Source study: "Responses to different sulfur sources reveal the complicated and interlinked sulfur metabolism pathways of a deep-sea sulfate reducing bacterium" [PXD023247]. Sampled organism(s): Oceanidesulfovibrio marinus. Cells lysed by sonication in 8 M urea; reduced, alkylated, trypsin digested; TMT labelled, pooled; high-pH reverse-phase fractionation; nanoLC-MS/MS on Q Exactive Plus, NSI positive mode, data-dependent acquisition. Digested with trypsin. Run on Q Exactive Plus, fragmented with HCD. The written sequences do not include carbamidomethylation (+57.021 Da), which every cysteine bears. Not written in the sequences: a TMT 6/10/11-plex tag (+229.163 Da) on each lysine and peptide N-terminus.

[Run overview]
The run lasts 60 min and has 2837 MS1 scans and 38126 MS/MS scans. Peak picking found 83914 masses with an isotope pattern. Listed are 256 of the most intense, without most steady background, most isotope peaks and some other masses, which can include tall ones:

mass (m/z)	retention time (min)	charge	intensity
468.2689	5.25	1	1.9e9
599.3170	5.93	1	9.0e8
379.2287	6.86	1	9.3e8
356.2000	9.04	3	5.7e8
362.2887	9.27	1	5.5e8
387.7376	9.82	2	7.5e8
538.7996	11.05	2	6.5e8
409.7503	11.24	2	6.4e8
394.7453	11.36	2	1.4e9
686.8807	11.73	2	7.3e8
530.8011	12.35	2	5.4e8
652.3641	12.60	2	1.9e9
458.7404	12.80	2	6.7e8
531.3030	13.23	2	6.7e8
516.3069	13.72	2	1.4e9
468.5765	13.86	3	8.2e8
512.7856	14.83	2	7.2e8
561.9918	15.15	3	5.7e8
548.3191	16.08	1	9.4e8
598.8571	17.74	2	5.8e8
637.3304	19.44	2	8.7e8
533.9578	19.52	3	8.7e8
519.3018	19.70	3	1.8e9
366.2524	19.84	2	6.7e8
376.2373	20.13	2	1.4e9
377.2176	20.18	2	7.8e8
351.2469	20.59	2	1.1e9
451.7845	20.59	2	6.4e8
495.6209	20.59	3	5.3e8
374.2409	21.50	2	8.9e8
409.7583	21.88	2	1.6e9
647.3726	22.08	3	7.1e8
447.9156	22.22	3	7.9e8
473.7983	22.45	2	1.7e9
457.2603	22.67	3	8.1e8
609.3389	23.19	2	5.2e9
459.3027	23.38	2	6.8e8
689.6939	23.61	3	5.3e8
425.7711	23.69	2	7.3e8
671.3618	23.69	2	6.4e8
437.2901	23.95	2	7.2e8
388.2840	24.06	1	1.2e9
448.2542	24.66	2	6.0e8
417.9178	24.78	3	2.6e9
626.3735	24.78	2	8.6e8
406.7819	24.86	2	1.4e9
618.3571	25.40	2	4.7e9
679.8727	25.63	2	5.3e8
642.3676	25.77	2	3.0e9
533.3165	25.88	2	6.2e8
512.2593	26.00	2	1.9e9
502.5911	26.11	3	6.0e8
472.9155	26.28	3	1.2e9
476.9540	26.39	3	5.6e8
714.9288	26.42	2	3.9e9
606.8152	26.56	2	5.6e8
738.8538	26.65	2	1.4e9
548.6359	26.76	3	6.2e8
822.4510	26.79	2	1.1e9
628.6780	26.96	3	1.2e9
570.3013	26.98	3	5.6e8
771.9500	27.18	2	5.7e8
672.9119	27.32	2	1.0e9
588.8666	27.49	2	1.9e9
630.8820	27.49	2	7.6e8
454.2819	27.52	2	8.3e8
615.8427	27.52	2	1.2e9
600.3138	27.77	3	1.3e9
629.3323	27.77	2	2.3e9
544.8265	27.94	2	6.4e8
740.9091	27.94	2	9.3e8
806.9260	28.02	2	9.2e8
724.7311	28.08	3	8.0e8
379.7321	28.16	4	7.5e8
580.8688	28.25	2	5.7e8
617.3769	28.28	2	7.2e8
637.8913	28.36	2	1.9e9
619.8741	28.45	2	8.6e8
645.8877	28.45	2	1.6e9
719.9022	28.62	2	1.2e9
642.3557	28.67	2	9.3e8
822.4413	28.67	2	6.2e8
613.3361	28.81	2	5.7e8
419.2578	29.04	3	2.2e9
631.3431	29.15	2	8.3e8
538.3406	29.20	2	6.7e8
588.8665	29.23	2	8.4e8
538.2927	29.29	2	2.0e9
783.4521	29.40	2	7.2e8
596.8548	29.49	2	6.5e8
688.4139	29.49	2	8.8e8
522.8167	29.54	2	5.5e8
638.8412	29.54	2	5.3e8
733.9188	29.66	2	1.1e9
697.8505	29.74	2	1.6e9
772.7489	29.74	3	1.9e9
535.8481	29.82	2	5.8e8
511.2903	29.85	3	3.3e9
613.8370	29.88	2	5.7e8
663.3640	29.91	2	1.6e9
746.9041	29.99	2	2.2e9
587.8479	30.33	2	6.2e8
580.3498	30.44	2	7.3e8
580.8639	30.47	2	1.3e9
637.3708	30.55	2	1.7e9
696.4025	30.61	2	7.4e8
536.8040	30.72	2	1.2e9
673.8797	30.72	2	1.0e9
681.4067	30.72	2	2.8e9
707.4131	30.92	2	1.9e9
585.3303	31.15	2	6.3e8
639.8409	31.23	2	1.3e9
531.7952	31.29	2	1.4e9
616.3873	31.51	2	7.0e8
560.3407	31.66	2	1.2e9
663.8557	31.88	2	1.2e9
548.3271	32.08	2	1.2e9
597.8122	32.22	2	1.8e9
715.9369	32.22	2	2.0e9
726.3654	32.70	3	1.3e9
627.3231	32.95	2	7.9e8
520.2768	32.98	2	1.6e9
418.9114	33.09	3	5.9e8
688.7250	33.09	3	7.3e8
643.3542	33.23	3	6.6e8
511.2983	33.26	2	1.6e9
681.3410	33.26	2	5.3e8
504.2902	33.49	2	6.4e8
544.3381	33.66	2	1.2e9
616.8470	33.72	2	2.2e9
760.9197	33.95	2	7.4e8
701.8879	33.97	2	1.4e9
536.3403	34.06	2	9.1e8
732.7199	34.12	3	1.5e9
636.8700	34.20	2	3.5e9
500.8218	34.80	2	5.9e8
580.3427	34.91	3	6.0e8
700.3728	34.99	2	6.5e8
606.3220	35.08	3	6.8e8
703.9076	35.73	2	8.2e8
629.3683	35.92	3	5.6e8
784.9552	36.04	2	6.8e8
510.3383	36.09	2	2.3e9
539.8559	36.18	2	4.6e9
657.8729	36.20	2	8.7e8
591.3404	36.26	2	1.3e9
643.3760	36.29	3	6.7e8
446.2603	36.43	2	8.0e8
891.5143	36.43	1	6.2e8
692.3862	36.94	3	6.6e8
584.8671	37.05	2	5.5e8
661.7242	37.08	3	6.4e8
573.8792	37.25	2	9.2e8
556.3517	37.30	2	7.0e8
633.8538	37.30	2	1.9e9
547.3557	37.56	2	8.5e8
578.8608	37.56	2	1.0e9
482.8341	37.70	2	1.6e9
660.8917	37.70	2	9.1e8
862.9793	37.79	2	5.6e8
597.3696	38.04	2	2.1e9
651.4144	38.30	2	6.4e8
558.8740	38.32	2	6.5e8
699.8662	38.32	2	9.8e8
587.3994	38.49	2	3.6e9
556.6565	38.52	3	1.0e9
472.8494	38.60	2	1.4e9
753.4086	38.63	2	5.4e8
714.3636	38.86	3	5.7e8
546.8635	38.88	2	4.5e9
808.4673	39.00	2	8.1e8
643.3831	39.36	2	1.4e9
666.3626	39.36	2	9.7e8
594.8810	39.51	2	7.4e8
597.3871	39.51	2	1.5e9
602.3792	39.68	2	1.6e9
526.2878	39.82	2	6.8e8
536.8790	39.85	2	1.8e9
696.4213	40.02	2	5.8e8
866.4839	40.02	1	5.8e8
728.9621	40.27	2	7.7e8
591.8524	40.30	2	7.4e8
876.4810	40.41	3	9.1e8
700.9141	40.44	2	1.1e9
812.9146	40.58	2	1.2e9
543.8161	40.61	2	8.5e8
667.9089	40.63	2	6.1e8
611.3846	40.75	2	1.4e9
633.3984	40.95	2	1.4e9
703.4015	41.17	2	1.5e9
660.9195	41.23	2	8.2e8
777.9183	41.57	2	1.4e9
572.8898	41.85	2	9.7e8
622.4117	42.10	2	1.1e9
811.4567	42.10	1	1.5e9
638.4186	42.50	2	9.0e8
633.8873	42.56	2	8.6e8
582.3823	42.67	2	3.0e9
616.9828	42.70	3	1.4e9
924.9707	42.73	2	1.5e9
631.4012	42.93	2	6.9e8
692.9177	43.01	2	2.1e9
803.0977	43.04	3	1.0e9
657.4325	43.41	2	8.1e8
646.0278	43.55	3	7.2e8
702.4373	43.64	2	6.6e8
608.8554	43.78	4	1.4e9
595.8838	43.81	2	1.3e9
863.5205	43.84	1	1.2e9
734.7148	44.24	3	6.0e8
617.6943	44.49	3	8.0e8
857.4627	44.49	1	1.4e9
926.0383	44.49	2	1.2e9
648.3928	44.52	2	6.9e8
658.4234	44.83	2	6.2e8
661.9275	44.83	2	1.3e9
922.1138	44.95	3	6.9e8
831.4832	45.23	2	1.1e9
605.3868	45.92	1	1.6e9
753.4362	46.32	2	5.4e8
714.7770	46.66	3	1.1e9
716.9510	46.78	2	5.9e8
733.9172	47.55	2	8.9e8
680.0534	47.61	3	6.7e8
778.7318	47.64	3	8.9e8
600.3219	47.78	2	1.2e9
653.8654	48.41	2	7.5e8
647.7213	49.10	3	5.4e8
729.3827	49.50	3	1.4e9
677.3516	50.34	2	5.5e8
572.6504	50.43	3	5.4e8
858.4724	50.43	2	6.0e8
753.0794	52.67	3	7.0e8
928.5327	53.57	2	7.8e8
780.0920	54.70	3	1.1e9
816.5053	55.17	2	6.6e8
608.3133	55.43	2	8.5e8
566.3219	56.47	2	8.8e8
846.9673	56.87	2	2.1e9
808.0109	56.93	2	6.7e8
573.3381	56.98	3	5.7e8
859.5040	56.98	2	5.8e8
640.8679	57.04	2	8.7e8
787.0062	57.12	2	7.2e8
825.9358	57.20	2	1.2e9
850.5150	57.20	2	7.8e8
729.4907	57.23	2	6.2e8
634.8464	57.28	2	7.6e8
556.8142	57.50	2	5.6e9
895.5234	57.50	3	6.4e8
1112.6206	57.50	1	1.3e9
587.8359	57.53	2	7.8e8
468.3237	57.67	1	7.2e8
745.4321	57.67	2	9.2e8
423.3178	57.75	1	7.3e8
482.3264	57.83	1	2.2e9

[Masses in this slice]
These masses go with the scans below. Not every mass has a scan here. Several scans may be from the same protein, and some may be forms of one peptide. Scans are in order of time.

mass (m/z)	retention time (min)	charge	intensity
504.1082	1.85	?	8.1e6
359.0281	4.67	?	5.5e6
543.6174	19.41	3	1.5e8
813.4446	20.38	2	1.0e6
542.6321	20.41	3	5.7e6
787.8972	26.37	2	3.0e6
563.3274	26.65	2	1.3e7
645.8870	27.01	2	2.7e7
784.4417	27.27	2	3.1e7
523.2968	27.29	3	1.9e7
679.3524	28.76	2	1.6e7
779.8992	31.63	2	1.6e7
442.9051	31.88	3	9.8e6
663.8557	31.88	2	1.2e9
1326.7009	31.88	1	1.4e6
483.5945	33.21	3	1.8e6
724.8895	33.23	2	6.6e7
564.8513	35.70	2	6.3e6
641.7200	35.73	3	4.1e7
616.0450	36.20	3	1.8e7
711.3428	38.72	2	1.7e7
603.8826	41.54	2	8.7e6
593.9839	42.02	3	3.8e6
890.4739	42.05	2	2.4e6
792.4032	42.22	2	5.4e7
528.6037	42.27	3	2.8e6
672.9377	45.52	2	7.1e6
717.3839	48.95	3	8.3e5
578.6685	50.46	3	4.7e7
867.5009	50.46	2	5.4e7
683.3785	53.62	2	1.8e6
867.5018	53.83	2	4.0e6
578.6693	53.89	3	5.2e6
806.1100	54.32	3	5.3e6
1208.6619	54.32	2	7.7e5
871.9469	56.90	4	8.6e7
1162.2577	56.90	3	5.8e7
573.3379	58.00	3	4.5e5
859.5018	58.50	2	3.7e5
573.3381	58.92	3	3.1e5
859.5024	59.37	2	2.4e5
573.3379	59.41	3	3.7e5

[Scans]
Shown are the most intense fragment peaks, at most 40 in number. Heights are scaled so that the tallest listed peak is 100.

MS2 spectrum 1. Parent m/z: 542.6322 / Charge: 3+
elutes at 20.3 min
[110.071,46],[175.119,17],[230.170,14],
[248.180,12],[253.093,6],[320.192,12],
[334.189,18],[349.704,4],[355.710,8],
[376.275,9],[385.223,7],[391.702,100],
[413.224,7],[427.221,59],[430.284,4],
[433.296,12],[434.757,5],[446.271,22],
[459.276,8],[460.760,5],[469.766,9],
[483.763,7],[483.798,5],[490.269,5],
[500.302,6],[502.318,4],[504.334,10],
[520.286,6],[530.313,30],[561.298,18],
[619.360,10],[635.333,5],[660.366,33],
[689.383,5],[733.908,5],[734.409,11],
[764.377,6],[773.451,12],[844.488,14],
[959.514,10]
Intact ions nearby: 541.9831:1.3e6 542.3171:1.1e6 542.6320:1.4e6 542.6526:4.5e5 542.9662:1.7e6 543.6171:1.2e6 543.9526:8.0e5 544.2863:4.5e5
Peptide: QTAHDAIVDTVAR (0.99)
From: Small ribosomal subunit protein uS2 (rpsB, A0A6P1ZKW0)
Annotation:
391.702	b5^2
427.221	b6^2
110.071	immonium H
660.366	y6
530.313	b3
446.271	y4
334.189	b4^2
561.298	y5
175.119	y1
844.488	y8
230.170	intact tag
773.451	y7
959.514	y9
459.276	b2
483.763	b7^2
253.093	int HD
502.318	a3

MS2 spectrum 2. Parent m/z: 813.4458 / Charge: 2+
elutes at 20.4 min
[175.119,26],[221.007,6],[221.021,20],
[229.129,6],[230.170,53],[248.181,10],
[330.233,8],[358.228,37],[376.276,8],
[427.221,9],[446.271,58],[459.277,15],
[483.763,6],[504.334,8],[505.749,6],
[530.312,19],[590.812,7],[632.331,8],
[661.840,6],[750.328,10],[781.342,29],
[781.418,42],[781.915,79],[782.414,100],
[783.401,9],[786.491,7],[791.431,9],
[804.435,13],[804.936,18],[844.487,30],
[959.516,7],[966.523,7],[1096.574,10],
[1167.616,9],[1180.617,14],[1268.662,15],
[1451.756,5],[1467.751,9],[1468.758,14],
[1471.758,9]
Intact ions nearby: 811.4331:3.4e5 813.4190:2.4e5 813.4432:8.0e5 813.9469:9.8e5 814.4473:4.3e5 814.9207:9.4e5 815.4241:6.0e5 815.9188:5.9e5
Same neutral mass as scan 1, in a different charge state and at about the same time. The peaks in common include scan 1's b2, b3, b6^2, b7^2, y1, y4, y8 and y9.
Peptide: QTAHDAIVDTVAR (0.99)
From: Small ribosomal subunit protein uS2 (rpsB, A0A6P1ZKW0)
Annotation:
446.271	y4
230.170	intact tag
358.228	b1
844.487	y8
175.119	y1
530.312	b3
804.936	precursor-17^2
459.277	b2
1268.662	y12
1180.617	b9
804.435	precursor-18^2
1096.574	y10
1167.616	y11
427.221	b6^2
632.331	b10-18^2
330.233	a1
966.523	b7
590.812	b9^2
959.516	y9
483.763	b7^2
229.129	y2-17
1451.756	b12

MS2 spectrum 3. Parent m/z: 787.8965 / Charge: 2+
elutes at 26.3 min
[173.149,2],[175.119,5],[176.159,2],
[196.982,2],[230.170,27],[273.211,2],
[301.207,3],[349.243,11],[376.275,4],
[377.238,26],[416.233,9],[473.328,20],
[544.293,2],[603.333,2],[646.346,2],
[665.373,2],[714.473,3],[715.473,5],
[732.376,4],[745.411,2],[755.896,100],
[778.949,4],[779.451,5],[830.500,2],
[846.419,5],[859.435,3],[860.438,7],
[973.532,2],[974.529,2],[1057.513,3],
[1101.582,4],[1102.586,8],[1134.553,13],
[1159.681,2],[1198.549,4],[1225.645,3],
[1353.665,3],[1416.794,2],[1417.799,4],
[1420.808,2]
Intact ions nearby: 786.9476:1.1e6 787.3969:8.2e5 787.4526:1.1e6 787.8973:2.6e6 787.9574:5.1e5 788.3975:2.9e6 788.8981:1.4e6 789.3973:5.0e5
Peptide: FPEENPNPVM(+15.99)R (0.99)
From: Sensory/regulatory protein RpfC (DQK91_15265, A0A6P1ZDP1)
Annotation:
755.896	precursor-64^2
230.170	intact tag
377.238	b1
1134.553	y10-64
349.243	a1
175.119	y1
846.419	b5
1198.549	y10
732.376	b4
1057.513	b7
603.333	b3
665.373	y6-64

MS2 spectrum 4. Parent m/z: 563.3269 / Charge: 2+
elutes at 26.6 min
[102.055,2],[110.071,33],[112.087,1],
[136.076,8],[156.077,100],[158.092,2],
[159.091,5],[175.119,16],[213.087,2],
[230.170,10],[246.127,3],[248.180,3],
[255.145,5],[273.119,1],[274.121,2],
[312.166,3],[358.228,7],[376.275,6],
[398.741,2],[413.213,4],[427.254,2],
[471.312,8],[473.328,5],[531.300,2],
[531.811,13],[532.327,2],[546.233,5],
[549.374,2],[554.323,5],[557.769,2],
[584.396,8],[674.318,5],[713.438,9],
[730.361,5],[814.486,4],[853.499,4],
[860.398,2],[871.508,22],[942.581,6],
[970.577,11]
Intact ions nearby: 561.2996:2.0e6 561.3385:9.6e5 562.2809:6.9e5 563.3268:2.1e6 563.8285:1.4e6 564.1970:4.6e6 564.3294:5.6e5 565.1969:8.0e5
Peptide: QLLETGVH (0.99)
From: Small ribosomal subunit protein uS2 (rpsB, A0A6P1ZKW0)
Annotation:
156.077	y1
110.071	immonium H
871.508	b6
970.577	b7
230.170	intact tag
713.438	b4
471.312	b2
584.396	b3
358.228	b1
942.581	a7
255.145	y2
554.323	precursor-18^2
814.486	b5
413.213	y4
853.499	b6-18
312.166	y3
102.055	immonium E

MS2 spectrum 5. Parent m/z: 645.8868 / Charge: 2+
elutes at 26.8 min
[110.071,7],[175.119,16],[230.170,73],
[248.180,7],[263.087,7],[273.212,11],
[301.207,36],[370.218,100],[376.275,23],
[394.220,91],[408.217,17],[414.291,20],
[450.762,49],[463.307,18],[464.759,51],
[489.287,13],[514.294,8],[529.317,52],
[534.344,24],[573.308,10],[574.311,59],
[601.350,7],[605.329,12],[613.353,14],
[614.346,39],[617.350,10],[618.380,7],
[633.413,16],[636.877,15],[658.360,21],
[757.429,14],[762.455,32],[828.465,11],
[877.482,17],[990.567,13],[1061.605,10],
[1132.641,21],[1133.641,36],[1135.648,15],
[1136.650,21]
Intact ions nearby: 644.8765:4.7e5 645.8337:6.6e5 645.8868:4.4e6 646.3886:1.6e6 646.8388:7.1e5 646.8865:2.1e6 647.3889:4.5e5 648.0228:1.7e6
Peptide: ALDEVASK (0.99)
From: Sensory/regulatory protein RpfC (DQK91_15265, A0A6P1ZDP1)
Annotation:
230.170	intact tag
529.317	b3
301.207	b1
762.455	y5
534.344	y3
376.275	y1
658.360	b4
414.291	b2
463.307	y2
877.482	y6
633.413	y4
636.877	precursor-18^2
757.429	b5
990.567	y7
273.212	a1
828.465	b6

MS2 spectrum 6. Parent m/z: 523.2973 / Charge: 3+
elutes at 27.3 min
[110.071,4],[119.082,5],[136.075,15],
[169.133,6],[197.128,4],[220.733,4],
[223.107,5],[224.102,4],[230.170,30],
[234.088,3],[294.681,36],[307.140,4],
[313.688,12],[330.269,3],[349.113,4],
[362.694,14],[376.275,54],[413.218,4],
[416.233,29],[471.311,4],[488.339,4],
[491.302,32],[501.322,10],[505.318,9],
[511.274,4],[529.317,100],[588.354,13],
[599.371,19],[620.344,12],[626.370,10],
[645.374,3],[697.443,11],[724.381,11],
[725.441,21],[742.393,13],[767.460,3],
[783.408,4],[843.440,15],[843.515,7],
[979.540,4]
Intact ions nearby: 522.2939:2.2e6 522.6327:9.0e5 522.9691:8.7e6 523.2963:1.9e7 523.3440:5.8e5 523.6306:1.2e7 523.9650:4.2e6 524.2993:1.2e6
Peptide: AIGQVSYDEK (0.99)
From: Sensory/regulatory protein RpfC (DQK91_15265, A0A6P1ZDP1)
Annotation:
376.275	y1
230.170	intact tag
599.371	b4
136.075	immonium Y
620.344	y3
505.318	y2
471.311	b3
783.408	y4
767.460	b6-18

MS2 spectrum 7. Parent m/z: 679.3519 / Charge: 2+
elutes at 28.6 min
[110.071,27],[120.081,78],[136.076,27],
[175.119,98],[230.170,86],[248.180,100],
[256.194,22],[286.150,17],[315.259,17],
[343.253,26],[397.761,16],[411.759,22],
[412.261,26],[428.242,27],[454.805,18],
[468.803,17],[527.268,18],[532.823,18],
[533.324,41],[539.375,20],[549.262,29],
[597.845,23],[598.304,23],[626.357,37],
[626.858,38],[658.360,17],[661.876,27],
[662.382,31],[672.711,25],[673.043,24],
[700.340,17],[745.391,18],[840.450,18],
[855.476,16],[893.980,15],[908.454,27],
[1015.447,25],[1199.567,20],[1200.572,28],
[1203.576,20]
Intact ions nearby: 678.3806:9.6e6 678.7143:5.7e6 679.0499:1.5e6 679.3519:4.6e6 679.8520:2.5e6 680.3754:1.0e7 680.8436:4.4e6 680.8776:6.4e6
Peptide: LGEESYFQR (0.99)
From: NAD kinase (nadK, A0A6P1ZKF9)
Annotation:
175.119	y1
230.170	intact tag
120.081	immonium F
136.076	immonium Y
908.454	b6
343.253	b1
1015.447	y8
745.391	b5
315.259	a1
700.340	y5
658.360	b4
286.150	y2-17

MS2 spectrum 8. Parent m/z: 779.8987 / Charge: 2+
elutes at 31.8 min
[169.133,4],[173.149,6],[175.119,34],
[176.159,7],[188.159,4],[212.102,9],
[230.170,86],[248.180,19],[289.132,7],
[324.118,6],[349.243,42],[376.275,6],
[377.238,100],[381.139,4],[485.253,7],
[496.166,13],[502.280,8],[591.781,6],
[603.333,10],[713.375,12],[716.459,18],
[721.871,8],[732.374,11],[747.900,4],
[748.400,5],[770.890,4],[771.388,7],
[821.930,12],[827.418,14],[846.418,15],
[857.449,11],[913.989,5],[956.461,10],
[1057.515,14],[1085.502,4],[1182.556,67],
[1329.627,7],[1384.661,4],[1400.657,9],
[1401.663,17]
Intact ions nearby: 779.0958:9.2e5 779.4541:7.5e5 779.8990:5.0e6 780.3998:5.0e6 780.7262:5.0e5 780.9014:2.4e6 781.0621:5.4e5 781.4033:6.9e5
Compared with scan 3, the neutral mass is about 16.00 Da lighter. Recurring here: scan 3's b1, b3, b4, b5, b7 and y1. Shifted by that mass: scan 3's y10 to 1182.556.
Peptide: FPEENPNPVMR (0.99)
From: Sensory/regulatory protein RpfC (DQK91_15265, A0A6P1ZDP1)
Annotation:
377.238	b1
230.170	intact tag
1182.556	y10
349.243	a1
175.119	y1
846.418	b5
1057.515	b7
827.418	y7
713.375	y6
732.374	b4
603.333	b3
956.461	y8
212.102	int NP
502.280	y4
771.388	precursor-17^2
289.132	y2-17
485.253	y4-17
591.781	y10^2
770.890	precursor-18^2
1085.502	y9

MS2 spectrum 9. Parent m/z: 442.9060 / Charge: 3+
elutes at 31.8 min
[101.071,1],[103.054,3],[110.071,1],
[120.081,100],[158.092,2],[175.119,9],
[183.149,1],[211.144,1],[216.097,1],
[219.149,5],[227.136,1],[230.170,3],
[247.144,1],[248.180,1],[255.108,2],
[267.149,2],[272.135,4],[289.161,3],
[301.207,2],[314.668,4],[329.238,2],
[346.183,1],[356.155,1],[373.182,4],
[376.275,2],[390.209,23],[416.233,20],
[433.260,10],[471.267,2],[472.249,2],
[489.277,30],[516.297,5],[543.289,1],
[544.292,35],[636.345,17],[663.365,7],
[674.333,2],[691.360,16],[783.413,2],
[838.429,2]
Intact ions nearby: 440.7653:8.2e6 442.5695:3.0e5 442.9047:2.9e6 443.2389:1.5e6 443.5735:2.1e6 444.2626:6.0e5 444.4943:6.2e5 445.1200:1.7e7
Peptide: ADQFFVTNR (0.99)
From: Small ribosomal subunit protein uS2 (rpsB, A0A6P1ZKW0)
Annotation:
120.081	immonium F
544.292	b3
489.277	y4
390.209	y3
416.233	b2
636.345	y5
691.360	b4
175.119	y1
663.365	a4
516.297	a3
219.149	int FV-28
272.135	y2-17
373.182	y3-17
289.161	y2
230.170	intact tag
838.429	b5
158.092	y1-17
301.207	b1
674.333	b4-17
471.267	y4-18
783.413	y6
472.249	y4-17
216.097	int TN
247.144	int FV
101.071	immonium Q

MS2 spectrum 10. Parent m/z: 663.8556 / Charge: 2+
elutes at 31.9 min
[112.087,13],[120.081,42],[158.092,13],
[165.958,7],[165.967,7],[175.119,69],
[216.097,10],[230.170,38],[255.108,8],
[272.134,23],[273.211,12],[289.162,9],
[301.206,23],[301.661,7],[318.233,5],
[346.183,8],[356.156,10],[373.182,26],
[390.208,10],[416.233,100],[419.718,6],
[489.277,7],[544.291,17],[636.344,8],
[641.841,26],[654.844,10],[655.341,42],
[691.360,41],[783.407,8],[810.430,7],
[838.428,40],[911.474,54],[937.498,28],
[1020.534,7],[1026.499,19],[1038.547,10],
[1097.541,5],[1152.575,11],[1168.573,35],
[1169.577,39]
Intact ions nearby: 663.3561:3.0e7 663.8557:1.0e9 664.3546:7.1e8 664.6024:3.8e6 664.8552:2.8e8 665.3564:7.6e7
Same neutral mass as scan 9, at another charge and at about the same time. The peaks in common include that scan's b4, b5, y1, y2, y3, y4, y5 and y6.
Peptide: ADQFFVTNR (0.99)
From: Small ribosomal subunit protein uS2 (rpsB, A0A6P1ZKW0)
Annotation:
416.233	b2
175.119	y1
911.474	y7
120.081	immonium F
655.341	precursor-17^2
691.360	b4
838.428	b5
230.170	intact tag
937.498	b6
373.182	y3-17
272.134	y2-17
301.206	b1
1026.499	y8
544.291	b3
158.092	y1-17
112.087	immonium R-17
273.211	a1
1038.547	b7
654.844	precursor-18^2
216.097	int TN
390.208	y3
289.162	y2
636.344	y5
783.407	y6
489.277	y4
810.430	a5
1020.534	b7-18

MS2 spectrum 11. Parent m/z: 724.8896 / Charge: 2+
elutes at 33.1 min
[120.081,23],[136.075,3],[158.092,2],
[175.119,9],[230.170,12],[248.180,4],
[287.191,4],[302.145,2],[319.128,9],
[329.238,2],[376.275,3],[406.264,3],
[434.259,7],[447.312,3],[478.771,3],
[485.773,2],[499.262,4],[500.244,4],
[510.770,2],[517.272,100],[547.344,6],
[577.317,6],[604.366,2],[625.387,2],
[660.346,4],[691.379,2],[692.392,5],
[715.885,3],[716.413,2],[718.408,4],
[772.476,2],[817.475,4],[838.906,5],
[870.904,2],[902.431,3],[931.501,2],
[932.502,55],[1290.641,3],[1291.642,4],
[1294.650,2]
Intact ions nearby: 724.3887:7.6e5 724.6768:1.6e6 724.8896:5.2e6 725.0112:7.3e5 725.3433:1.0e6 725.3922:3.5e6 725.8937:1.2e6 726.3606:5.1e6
Peptide: GFLGNVDPTSGR (0.99)
From: NAD kinase (nadK, A0A6P1ZKF9)
Annotation:
517.272	y5
932.502	b7
120.081	immonium F
230.170	intact tag
175.119	y1
434.259	b2
547.344	b3
718.408	b5
817.475	b6
287.191	b1
500.244	y5-17
499.262	y5-18
715.885	precursor-18^2
902.431	y9
406.264	a2
158.092	y1-17
302.145	y3-17
604.366	b4

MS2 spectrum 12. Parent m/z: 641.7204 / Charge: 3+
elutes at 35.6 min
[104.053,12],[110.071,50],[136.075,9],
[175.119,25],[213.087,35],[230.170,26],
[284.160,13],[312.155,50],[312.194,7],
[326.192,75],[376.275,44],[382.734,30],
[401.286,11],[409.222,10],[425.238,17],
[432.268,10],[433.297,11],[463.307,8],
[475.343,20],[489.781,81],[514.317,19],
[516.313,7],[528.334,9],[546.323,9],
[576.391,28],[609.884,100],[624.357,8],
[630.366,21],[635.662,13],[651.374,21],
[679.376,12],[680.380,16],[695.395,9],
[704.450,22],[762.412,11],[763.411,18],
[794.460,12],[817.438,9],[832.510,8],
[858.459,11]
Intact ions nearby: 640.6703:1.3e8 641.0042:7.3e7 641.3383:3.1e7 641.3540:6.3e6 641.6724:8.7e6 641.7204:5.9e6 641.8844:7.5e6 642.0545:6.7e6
Peptide: NGIHIVDLQQTVK (0.99)
From: Small ribosomal subunit protein uS2 (rpsB, A0A6P1ZKW0)
Annotation:
489.781	b7^2
326.192	b4^2
110.071	immonium H
376.275	y1
382.734	b5^2
576.391	y3
230.170	intact tag
704.450	y4
651.374	b4
475.343	y2
514.317	b3
432.268	b6^2
546.323	b8^2
832.510	y5
Likely also present: LTGEMVNEHYDIIR (3+, m/z 640.34): y1 175.119, y3 401.286, y4 516.313, b4 630.366, y5 679.376

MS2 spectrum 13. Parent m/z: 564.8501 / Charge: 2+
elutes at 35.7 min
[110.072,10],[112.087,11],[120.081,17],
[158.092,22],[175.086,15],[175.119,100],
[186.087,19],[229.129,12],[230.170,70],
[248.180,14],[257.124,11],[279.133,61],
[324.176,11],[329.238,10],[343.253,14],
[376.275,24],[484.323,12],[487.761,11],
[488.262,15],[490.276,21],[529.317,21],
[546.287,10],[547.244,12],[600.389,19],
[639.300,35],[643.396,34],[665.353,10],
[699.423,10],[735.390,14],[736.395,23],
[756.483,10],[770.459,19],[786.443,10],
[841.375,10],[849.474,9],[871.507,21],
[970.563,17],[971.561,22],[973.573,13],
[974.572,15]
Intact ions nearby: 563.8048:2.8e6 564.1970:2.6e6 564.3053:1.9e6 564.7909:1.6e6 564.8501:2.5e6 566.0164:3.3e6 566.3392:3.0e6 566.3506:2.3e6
Peptide: LADAVALAR (0.85); alternatively another sequence or form (0.15)
From: Radical SAM/SPASM family putative metalloenzyme maturase (E8L03_02015, A0ABX6NB10)
Annotation:
175.119	y1
230.170	intact tag
158.092	y1-17
529.317	b3
770.459	b6
343.253	b1
229.129	y2-17
112.087	immonium R-17
786.443	y8
699.423	b5

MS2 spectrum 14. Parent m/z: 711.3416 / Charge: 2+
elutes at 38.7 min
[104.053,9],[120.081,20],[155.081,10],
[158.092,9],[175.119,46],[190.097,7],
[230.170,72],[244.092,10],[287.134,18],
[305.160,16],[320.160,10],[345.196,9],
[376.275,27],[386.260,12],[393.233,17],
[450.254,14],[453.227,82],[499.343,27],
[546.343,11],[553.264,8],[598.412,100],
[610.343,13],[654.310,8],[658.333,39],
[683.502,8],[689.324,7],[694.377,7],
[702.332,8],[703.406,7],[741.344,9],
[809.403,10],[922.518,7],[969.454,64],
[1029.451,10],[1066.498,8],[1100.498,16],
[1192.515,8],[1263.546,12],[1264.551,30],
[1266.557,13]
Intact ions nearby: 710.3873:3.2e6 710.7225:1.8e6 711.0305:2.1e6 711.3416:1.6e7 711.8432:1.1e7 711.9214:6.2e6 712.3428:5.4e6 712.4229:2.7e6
Peptide: YCTSLDMFR (0.99)
From: Sensory/regulatory protein RpfC (DQK91_15265, A0A6P1ZDP1)
Annotation:
453.227	y3
230.170	intact tag
969.454	b6
175.119	y1
120.081	immonium F
393.233	b1
305.160	y2-17
1100.498	b7
1029.451	y8
158.092	y1-17
104.053	immonium M
741.344	b4
553.264	b2
654.310	b3
702.332	precursor-18^2

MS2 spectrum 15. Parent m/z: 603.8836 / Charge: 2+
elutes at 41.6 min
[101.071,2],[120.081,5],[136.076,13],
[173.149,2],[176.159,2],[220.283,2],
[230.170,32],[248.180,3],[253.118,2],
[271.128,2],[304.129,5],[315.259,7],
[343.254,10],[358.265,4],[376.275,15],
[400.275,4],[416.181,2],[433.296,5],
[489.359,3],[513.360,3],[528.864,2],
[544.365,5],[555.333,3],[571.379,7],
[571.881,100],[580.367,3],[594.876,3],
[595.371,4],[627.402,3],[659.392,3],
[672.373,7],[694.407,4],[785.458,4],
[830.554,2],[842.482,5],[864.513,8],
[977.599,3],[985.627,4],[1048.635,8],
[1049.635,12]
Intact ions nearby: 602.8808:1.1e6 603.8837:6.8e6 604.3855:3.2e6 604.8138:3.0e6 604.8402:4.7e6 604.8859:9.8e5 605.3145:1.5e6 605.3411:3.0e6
Peptide: IGLNFGK (0.99)
From: NAD kinase (nadK, A0A6P1ZKF9)
Annotation:
230.170	intact tag
376.275	y1
343.254	b1
864.513	y6
315.259	a1
433.296	y2
120.081	immonium F
595.371	precursor-17^2
358.265	y1-18
694.407	y4
400.275	b2
594.876	precursor-18^2
513.360	b3
627.402	b4
580.367	y3

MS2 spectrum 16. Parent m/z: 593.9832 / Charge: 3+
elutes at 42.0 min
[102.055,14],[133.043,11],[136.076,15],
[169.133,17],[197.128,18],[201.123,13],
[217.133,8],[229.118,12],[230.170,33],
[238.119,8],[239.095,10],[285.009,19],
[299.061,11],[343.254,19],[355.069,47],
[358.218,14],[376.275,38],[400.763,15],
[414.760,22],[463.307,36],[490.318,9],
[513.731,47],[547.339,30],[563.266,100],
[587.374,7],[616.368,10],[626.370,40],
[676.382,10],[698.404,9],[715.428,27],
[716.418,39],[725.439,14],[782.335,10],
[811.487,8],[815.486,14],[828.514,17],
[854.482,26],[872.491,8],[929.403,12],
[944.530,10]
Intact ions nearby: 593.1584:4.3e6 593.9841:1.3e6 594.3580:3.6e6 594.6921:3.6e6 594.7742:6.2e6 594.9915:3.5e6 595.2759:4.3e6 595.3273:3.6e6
Peptide: LPFEVECEGNK (0.99)
From: non-specific serine/threonine protein kinase (DQK91_06445, A0A6P1ZIJ7)
Annotation:
716.418	b4
376.275	y1
230.170	intact tag
547.339	y3
343.254	b1
102.055	immonium E
815.486	b5
133.043	immonium C(cam)
676.382	y4
944.530	b6
698.404	b4-18
490.318	y2
587.374	b3

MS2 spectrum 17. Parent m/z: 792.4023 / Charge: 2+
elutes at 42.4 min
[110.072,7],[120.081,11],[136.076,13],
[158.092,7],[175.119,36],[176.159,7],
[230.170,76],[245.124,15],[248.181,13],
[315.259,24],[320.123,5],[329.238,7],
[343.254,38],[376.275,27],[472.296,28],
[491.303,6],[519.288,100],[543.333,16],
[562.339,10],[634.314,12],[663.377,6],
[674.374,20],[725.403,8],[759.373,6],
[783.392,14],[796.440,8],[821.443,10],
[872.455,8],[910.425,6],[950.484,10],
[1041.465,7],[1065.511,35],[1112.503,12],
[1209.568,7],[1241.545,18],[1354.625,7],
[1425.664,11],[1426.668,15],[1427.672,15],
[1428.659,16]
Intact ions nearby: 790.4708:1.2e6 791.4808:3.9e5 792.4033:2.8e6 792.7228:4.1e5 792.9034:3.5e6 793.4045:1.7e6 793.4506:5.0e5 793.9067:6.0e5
Peptide: IEAMFEDGSISR (0.99)
From: Small ribosomal subunit protein uS2 (rpsB, A0A6P1ZKW0)
Annotation:
519.288	y5
230.170	intact tag
343.254	b1
175.119	y1
1065.511	b7
472.296	b2
315.259	a1
674.374	b4
1241.545	y11
543.333	b3
245.124	y2-17
783.392	precursor-18^2
634.314	y6
1112.503	y10
120.081	immonium F
821.443	b5
950.484	b6
158.092	y1-17
1041.465	y9
1209.568	b9
910.425	y8

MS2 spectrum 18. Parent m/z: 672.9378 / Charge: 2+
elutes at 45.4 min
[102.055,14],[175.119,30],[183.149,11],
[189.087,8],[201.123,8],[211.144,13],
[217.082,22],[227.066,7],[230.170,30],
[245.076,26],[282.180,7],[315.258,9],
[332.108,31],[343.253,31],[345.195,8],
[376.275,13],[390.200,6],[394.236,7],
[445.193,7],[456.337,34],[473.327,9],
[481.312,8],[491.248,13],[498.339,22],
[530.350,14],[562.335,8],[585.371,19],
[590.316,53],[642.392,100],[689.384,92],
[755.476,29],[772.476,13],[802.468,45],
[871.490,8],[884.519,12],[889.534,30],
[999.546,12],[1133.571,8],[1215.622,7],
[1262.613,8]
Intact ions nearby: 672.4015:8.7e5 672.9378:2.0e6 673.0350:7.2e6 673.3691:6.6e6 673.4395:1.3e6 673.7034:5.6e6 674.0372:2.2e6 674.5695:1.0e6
Peptide: IIPYVGPK (0.99)
From: Sensory/regulatory protein RpfC (DQK91_15265, A0A6P1ZDP1)
Annotation:
456.337	b2
343.253	b1
889.534	y6
230.170	intact tag
530.350	y3
376.275	y1
315.258	a1
473.327	y2

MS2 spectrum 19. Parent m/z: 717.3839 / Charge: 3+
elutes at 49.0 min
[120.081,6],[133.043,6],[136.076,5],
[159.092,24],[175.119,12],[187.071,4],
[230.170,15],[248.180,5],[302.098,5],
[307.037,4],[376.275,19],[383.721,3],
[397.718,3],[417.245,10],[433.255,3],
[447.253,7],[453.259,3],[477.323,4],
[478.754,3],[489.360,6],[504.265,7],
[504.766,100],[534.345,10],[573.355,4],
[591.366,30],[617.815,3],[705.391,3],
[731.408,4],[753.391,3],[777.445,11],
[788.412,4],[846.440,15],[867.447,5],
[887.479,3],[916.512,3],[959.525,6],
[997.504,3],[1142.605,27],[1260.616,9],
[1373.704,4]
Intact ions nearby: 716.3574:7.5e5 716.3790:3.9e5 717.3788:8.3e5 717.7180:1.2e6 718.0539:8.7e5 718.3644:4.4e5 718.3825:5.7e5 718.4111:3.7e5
Peptide: LSATEDIGEDLWGGTK (0.99)
From: TrkH family potassium uptake protein (E8L03_18620, A0ABX6NKS3)
Annotation:
591.366	y4
159.092	immonium W
376.275	y1
230.170	intact tag
846.440	b6
777.445	y5
534.345	y3
1260.616	b10
959.525	b7
302.098	int GED
1373.704	b11
573.355	y4-18
477.323	y2
731.408	b5

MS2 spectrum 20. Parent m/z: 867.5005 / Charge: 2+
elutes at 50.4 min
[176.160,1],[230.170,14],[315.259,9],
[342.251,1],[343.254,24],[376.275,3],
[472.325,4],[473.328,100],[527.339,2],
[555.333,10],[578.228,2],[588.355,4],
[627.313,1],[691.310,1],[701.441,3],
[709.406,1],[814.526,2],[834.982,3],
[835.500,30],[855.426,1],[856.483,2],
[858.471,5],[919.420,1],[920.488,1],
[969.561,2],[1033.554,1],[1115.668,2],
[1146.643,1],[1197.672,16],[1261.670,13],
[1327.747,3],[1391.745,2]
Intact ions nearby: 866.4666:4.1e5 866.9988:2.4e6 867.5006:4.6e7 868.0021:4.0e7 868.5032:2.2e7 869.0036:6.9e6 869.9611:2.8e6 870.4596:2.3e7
Peptide: LPDM(+15.99)AFIIDPK (0.99)
From: Small ribosomal subunit protein uS2 (rpsB, A0A6P1ZKW0)
Annotation:
473.328	y2
835.500	precursor-64^2
343.254	b1
1197.672	b9-64
230.170	intact tag
1261.670	b9
555.333	b3
315.259	a1
588.355	y3
1327.747	y10-64
376.275	y1
701.441	y4
1391.745	y10
1115.668	y8-64
814.526	y5
578.228	int PDM(+15.99)AF
527.339	a3
969.561	b7-64
691.310	int PDM(+15.99)AFI
1033.554	b7
709.406	b5-64
1146.643	b8

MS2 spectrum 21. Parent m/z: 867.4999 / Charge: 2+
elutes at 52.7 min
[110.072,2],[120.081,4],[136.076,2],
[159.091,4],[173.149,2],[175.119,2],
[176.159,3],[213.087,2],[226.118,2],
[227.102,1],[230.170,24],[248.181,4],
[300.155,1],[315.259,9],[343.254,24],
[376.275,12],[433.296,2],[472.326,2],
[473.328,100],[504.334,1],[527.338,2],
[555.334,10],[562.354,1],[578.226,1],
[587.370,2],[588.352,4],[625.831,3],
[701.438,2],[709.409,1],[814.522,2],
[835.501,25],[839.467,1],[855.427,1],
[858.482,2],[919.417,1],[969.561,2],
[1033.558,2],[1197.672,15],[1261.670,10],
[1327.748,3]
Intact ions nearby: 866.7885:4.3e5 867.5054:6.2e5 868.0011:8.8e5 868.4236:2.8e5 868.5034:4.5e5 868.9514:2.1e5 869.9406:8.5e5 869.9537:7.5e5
The same precursor as scan 20, but 2 min later. Recurring here: that scan's b3, b7, b9, y1, y2, y3, y4 and y5.
Peptide: LPDM(+15.99)AFIIDPK (0.99)
From: Small ribosomal subunit protein uS2 (rpsB, A0A6P1ZKW0)
Annotation:
473.328	y2
835.501	precursor-64^2
230.170	intact tag
343.254	b1
1197.672	b9-64
376.275	y1
555.334	b3
1261.670	b9
315.259	a1
120.081	immonium F
588.352	y3
1327.748	y10-64
701.438	y4
814.522	y5
969.561	b7-64
527.338	a3
1033.558	b7
213.087	int PD
709.409	b5-64
578.226	int PDM(+15.99)AF

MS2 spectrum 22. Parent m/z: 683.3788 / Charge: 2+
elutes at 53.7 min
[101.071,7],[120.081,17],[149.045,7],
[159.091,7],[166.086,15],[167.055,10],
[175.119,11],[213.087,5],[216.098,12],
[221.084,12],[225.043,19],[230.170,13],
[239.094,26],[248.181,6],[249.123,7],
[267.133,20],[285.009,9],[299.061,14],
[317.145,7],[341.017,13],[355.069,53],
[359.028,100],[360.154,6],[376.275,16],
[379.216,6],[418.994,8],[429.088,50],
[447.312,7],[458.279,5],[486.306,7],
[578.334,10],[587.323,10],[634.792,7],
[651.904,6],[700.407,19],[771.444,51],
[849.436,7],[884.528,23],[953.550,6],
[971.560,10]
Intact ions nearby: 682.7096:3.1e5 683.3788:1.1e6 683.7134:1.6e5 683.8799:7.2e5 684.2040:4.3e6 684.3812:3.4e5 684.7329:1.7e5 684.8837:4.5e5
Peptide: IDELALSQTF (0.99)
From: Sensory/regulatory protein RpfC (DQK91_15265, A0A6P1ZDP1)
Annotation:
771.444	b5
884.528	b6
267.133	y2
700.407	b4
120.081	immonium F
166.086	y1
230.170	intact tag
971.560	b7
587.323	b3
249.123	y2-18
101.071	immonium Q
317.145	int SQT
953.550	b7-18
458.279	b2

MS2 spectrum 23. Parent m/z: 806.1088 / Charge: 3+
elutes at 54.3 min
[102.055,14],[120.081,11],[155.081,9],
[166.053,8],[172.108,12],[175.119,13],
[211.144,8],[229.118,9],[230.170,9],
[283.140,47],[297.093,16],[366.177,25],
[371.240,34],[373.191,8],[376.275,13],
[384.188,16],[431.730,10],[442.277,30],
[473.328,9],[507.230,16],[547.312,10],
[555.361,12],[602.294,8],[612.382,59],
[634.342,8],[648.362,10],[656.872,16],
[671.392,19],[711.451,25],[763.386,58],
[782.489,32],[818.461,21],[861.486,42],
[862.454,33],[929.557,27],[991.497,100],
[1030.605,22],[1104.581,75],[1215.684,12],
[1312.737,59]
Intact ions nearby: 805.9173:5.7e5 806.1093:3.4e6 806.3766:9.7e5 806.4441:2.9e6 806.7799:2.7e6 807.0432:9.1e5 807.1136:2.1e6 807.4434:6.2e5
Peptide: VSMSEVELPGQTFAVGLAPVR (0.99)
From: Sensory/regulatory protein RpfC (DQK91_15265, A0A6P1ZDP1)
Annotation:
991.497	b7
1104.581	b8
1312.737	y13
612.382	y6
763.386	b5
283.140	int PGQ
371.240	y3
862.454	b6
782.489	y8
442.277	y4
929.557	y9
711.451	y7
1030.605	y10
818.461	y16-18^2
656.872	y13^2
384.188	int PGQT
102.055	immonium E
175.119	y1
1215.684	y12
555.361	y5
120.081	immonium F
547.312	b3
648.362	y13-17^2
229.118	int EV
230.170	intact tag
155.081	int PG
634.342	b4
211.144	int LP
602.294	int PGQTFA

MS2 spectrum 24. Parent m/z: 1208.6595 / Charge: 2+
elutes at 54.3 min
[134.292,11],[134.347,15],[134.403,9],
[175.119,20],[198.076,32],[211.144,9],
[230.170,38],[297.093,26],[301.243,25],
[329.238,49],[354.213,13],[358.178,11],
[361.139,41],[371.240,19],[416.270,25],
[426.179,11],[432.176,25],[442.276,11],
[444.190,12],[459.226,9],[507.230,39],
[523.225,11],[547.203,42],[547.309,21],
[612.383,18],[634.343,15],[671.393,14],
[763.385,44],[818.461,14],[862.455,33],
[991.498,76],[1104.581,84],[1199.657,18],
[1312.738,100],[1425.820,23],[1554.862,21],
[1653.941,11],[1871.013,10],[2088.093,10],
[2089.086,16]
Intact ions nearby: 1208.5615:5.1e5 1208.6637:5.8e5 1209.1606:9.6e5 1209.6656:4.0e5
The same neutral mass as scan 23, in a different charge state and at about the same time. Recurring here: scan 23's b6, b7, b8, y1, y3, y4, y6 and y13.
Peptide: VSMSEVELPGQTFAVGLAPVR (0.99)
From: Sensory/regulatory protein RpfC (DQK91_15265, A0A6P1ZDP1)
Annotation:
1312.738	y13
1104.581	b8
991.498	b7
329.238	b1
763.385	b5
230.170	intact tag
862.455	b6
301.243	a1
416.270	b2
1425.820	y14
547.309	b3
1554.862	y15
175.119	y1
371.240	y3
612.383	y6
1199.657	precursor-18^2
2089.086	y20 isotope
634.343	b4
818.461	y16-18^2
354.213	y3-17
1653.941	y16
442.276	y4
2088.093	y20
211.144	int LP

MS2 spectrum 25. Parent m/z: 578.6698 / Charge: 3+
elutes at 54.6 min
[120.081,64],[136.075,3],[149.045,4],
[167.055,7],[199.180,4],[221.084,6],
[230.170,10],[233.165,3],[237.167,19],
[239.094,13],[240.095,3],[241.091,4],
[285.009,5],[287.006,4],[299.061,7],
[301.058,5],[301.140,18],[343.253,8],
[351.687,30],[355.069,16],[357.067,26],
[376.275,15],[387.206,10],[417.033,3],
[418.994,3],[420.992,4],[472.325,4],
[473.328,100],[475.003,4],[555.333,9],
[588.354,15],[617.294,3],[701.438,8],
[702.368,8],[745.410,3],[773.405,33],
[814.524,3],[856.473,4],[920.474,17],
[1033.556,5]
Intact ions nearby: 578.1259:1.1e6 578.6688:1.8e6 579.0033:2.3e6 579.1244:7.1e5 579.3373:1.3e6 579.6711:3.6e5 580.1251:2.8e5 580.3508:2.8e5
Same neutral mass as scan 20, at another charge, but 4 min later. Recurring here: that scan's b1, b3, b7, y1, y2, y3, y4 and y5.
Peptide: LPDM(+15.99)AFIIDPK (0.99)
From: Small ribosomal subunit protein uS2 (rpsB, A0A6P1ZKW0)
Annotation:
473.328	y2
120.081	immonium F
773.405	b5
237.167	y2^2
920.474	b6
376.275	y1
588.354	y3
230.170	intact tag
555.333	b3
343.253	b1
701.438	y4
702.368	b4
1033.556	b7
856.473	b6-64
745.410	a5
814.524	y5

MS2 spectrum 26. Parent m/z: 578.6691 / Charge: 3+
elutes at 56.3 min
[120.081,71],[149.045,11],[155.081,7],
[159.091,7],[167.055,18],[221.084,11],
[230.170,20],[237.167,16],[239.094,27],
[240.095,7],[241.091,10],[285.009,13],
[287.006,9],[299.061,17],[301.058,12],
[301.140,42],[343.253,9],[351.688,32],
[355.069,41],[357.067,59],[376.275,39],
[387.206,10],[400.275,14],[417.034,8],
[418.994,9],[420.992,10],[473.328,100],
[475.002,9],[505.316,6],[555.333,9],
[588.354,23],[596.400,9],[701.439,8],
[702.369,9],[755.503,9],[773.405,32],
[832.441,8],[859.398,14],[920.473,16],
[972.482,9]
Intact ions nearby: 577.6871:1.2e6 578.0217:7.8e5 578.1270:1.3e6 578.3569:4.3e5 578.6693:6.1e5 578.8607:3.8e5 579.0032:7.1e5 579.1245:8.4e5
Same neutral mass as scan 21, at another charge, but 4 min later. The peaks in common include scan 21's b1, b3, y1, y2, y3 and y4.
Peptide: LPDM(+15.99)AFIIDPK (0.99)
From: Small ribosomal subunit protein uS2 (rpsB, A0A6P1ZKW0)
Annotation:
473.328	y2
120.081	immonium F
376.275	y1
773.405	b5
588.354	y3
230.170	intact tag
237.167	y2^2
920.473	b6
555.333	b3
343.253	b1
702.369	b4
701.439	y4

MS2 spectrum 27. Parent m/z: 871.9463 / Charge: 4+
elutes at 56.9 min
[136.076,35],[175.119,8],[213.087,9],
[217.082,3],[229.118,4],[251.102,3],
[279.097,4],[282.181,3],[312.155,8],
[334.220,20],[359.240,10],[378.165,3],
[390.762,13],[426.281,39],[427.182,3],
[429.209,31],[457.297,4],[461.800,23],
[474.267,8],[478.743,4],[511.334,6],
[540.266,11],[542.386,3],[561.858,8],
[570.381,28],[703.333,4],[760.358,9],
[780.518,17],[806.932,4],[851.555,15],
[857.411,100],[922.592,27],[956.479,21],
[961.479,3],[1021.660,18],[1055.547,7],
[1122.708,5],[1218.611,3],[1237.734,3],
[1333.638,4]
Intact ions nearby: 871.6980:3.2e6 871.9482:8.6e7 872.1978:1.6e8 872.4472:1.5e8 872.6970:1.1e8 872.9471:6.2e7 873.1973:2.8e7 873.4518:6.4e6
Peptide: LNIPIAAVTDTNCDPDVIDYVVPGNDDAIR (0.99)
From: Small ribosomal subunit protein uS2 (rpsB, A0A6P1ZKW0)
Annotation:
857.411	y8
136.076	immonium Y
429.209	y8^2
570.381	b3
922.592	b7
956.479	y9
1021.660	b8
780.518	b5
851.555	b6
540.266	int PDVID
359.240	y3
213.087	int DP
760.358	y7
474.267	y4
312.155	int PDV
175.119	y1
1055.547	y10
1122.708	b9
703.333	y6
478.743	y9^2
1333.638	y12
457.297	b2
279.097	int DY
229.118	int ID
542.386	a3
378.165	int DYV
1218.611	y11
251.102	int DY-28
217.082	int TD
427.182	int DPDV
282.181	int PIA
1237.734	b10

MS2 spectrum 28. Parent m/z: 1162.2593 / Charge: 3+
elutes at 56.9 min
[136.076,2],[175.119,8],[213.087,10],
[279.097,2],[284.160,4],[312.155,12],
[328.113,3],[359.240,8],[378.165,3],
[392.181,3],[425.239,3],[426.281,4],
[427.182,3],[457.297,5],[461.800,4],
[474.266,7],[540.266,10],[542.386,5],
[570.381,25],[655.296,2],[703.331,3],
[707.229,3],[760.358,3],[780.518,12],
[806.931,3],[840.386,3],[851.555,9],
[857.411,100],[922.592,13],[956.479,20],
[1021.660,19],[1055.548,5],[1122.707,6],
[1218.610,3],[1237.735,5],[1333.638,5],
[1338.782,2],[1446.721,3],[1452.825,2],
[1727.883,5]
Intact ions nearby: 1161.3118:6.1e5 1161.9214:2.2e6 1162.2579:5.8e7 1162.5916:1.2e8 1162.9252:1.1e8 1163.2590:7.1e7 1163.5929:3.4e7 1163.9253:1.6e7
The same neutral mass as scan 27, in a different charge state and at about the same time. The peaks in common include scan 27's y4, y6, y7, y8, y9, y10, y11 and y12.
Peptide: LNIPIAAVTDTNCDPDVIDYVVPGNDDAIR (0.99)
From: Small ribosomal subunit protein uS2 (rpsB, A0A6P1ZKW0)
Annotation:
857.411	y8
570.381	b3
956.479	y9
1021.660	b8
922.592	b7
312.155	int PDV
780.518	b5
213.087	int DP
540.266	int PDVID
851.555	b6
359.240	y3
175.119	y1
474.266	y4
1122.707	b9
457.297	b2
1727.883	b14
1055.548	y10
1237.735	b10
542.386	a3
1333.638	y12
427.182	int DPDV
760.358	y7
425.239	int PDVI
328.113	int DPD
1218.610	y11
703.331	y6
378.165	int DYV
1446.721	y13
840.386	y8-17
392.181	int IDY
1338.782	b11
136.076	immonium Y
1452.825	b12
279.097	int DY

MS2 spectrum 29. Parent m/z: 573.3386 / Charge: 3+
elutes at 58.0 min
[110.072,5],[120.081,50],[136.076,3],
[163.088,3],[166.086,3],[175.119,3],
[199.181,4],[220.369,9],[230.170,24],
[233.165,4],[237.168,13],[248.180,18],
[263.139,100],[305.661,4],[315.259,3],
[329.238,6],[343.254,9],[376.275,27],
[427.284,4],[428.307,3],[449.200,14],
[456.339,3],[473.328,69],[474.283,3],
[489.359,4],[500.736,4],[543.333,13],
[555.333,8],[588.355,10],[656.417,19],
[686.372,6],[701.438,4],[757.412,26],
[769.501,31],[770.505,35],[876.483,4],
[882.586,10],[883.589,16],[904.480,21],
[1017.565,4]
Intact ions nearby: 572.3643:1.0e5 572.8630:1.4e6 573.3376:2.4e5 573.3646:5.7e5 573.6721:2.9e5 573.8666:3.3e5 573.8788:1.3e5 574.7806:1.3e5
Compared with scan 21, this peptide measures about 15.99 Da lighter. Recurring here: that scan's b1, b3, y1, y2, y3 and y4. Moved by the same mass: scan 21's b7 to 1017.565.
Peptide: LPDMAFIIDPK (0.99)
From: Small ribosomal subunit protein uS2 (rpsB, A0A6P1ZKW0)
Annotation:
473.328	y2
120.081	immonium F
376.275	y1
757.412	b5
230.170	intact tag
904.480	b6
237.168	y2^2
588.355	y3
343.254	b1
555.333	b3
686.372	b4
1017.565	b7
876.483	a6
701.438	y4
315.259	a1

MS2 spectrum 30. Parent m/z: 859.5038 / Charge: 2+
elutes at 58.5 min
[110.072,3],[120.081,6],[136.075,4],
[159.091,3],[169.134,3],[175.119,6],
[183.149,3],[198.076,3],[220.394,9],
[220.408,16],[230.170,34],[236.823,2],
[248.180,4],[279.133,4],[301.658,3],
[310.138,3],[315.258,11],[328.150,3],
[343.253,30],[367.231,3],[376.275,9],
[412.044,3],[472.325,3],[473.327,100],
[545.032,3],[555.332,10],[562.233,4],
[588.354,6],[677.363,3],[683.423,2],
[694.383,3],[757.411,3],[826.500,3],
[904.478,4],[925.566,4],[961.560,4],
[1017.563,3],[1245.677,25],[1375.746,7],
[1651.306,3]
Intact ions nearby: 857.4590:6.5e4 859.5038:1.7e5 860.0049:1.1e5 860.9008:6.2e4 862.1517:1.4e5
Same neutral mass as scan 29, at another charge. Recurring here: scan 29's b1, b3, b5, b6, b7, y1, y2 and y3.
Peptide: LPDMAFIIDPK (0.99)
From: Small ribosomal subunit protein uS2 (rpsB, A0A6P1ZKW0)
Annotation:
473.327	y2
230.170	intact tag
343.253	b1
1245.677	b9
315.258	a1
555.332	b3
376.275	y1
1375.746	y10
588.354	y3
120.081	immonium F
904.478	b6
562.233	int PDMAF
1017.563	b7
757.411	b5
683.423	y4-18

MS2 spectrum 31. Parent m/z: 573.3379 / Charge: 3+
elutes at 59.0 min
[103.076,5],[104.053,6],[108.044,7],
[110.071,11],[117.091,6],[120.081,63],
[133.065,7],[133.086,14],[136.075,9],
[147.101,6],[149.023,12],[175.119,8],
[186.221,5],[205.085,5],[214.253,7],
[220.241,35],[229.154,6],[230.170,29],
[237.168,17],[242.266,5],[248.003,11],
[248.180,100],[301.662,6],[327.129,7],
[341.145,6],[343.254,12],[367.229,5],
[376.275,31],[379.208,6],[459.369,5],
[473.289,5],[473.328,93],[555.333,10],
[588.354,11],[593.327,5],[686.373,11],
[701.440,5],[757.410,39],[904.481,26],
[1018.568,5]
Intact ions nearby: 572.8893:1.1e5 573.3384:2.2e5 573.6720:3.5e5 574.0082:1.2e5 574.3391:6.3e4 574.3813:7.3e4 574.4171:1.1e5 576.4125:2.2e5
Same neutral mass as scan 30, at another charge. Shared peaks include that scan's b1, b3, b5, b6, y1, y2 and y3.
Peptide: LPDMAFIIDPK (0.99)
From: Small ribosomal subunit protein uS2 (rpsB, A0A6P1ZKW0)
Annotation:
473.328	y2
120.081	immonium F
757.410	b5
376.275	y1
230.170	intact tag
904.481	b6
237.168	y2^2
343.254	b1
588.354	y3
686.373	b4
555.333	b3
104.053	immonium M
701.440	y4

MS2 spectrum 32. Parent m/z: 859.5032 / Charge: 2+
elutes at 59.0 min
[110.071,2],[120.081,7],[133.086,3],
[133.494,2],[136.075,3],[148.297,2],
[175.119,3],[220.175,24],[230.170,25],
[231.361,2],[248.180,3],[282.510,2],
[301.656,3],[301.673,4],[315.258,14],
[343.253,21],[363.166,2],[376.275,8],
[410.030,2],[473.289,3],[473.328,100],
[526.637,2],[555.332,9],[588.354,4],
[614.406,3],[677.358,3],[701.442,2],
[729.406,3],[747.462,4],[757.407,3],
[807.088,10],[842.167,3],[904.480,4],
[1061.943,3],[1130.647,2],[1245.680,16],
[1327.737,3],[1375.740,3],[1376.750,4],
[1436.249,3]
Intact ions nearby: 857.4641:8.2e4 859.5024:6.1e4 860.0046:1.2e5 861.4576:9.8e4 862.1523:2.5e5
Same neutral mass as scan 31, at another charge and at about the same time. The peaks in common include scan 31's b1, b3, b5, b6, y1, y2, y3 and y4.
Peptide: LPDMAFIIDPK (0.99)
From: Small ribosomal subunit protein uS2 (rpsB, A0A6P1ZKW0)
Annotation:
473.328	y2
230.170	intact tag
343.253	b1
1245.680	b9
315.258	a1
555.332	b3
376.275	y1
120.081	immonium F
904.480	b6
588.354	y3
1376.750	y10 isotope
1375.740	y10
757.407	b5
1130.647	b8
701.442	y4

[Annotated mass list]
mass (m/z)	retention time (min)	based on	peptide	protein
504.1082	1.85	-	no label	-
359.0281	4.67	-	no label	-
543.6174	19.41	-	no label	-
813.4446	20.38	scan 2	QTAHDAIVDTVAR	rpsB
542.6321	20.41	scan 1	QTAHDAIVDTVAR	rpsB
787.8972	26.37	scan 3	FPEENPNPVM(+15.99)R	Sensory/regulatory protein RpfC (A0A6P1ZDP1)
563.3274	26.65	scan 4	QLLETGVH	rpsB
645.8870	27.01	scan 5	ALDEVASK	Sensory/regulatory protein RpfC (A0A6P1ZDP1)
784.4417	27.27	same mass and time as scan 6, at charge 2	AIGQVSYDEK	Sensory/regulatory protein RpfC (A0A6P1ZDP1)
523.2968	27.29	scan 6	AIGQVSYDEK	Sensory/regulatory protein RpfC (A0A6P1ZDP1)
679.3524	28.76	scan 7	LGEESYFQR	nadK
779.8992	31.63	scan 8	FPEENPNPVMR	Sensory/regulatory protein RpfC (A0A6P1ZDP1)
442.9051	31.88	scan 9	ADQFFVTNR	rpsB
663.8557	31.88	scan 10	ADQFFVTNR	rpsB
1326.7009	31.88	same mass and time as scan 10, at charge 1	ADQFFVTNR	rpsB
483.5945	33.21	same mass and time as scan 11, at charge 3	GFLGNVDPTSGR	nadK
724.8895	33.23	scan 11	GFLGNVDPTSGR	nadK
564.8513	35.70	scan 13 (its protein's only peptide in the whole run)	LADAVALAR	Radical SAM/SPASM family putative metalloenzyme maturase (A0ABX6NB10) (rests on one peptide)
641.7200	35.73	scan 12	NGIHIVDLQQTVK	rpsB
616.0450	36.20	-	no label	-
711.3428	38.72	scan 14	YCTSLDMFR	Sensory/regulatory protein RpfC (A0A6P1ZDP1)
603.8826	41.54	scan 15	IGLNFGK	nadK
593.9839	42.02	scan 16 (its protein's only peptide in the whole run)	LPFEVECEGNK	non-specific serine/threonine protein kinase (A0A6P1ZIJ7) (rests on one peptide)
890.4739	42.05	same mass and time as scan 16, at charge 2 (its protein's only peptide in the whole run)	LPFEVECEGNK	non-specific serine/threonine protein kinase (A0A6P1ZIJ7) (rests on one peptide)
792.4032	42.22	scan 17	IEAMFEDGSISR	rpsB
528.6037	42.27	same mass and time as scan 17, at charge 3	IEAMFEDGSISR	rpsB
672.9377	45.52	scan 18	IIPYVGPK	Sensory/regulatory protein RpfC (A0A6P1ZDP1)
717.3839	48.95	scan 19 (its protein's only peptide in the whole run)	LSATEDIGEDLWGGTK	TrkH family potassium uptake protein (A0ABX6NKS3) (rests on one peptide)
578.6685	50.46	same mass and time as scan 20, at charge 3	LPDM(+15.99)AFIIDPK	rpsB
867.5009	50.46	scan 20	LPDM(+15.99)AFIIDPK	rpsB
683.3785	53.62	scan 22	IDELALSQTF	Sensory/regulatory protein RpfC (A0A6P1ZDP1)
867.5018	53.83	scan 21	LPDM(+15.99)AFIIDPK	rpsB
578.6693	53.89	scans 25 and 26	LPDM(+15.99)AFIIDPK	rpsB
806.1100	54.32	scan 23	VSMSEVELPGQTFAVGLAPVR	Sensory/regulatory protein RpfC (A0A6P1ZDP1)
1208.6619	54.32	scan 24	VSMSEVELPGQTFAVGLAPVR	Sensory/regulatory protein RpfC (A0A6P1ZDP1)
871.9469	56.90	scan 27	LNIPIAAVTDTNCDPDVIDYVVPGNDDAIR	rpsB
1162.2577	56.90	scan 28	LNIPIAAVTDTNCDPDVIDYVVPGNDDAIR	rpsB
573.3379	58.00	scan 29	LPDMAFIIDPK	rpsB
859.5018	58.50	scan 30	LPDMAFIIDPK	rpsB
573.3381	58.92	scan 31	LPDMAFIIDPK	rpsB
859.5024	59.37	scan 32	LPDMAFIIDPK	rpsB
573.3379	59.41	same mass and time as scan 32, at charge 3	LPDMAFIIDPK	rpsB

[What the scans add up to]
- Scans 1, 2, 4, 9, 10, 12, 17, 20, 21, 25, 26, 27, 28, 29, 30, 31 and 32: 7 peptides of Small ribosomal subunit protein uS2 (rpsB, A0A6P1ZKW0). These scans cover residues 8-15, 36-48, 51-63, 87-95, 117-128, 157-167 and 179-208 of its 313 residues.
- Scans 3, 5, 6, 8, 14, 18, 22, 23 and 24: 7 peptides of Sensory/regulatory protein RpfC (DQK91_15265, A0A6P1ZDP1). These scans cover residues 715-724, 809-816, 1132-1142, 1188-1208, 1281-1289, 1465-1474 and 1876-1883 of its 1897 residues.
- Scans 7, 11 and 15: 3 peptides of NAD kinase (nadK, A0A6P1ZKF9). These scans cover residues 106-112, 291-299 and 304-315 of its 333 residues.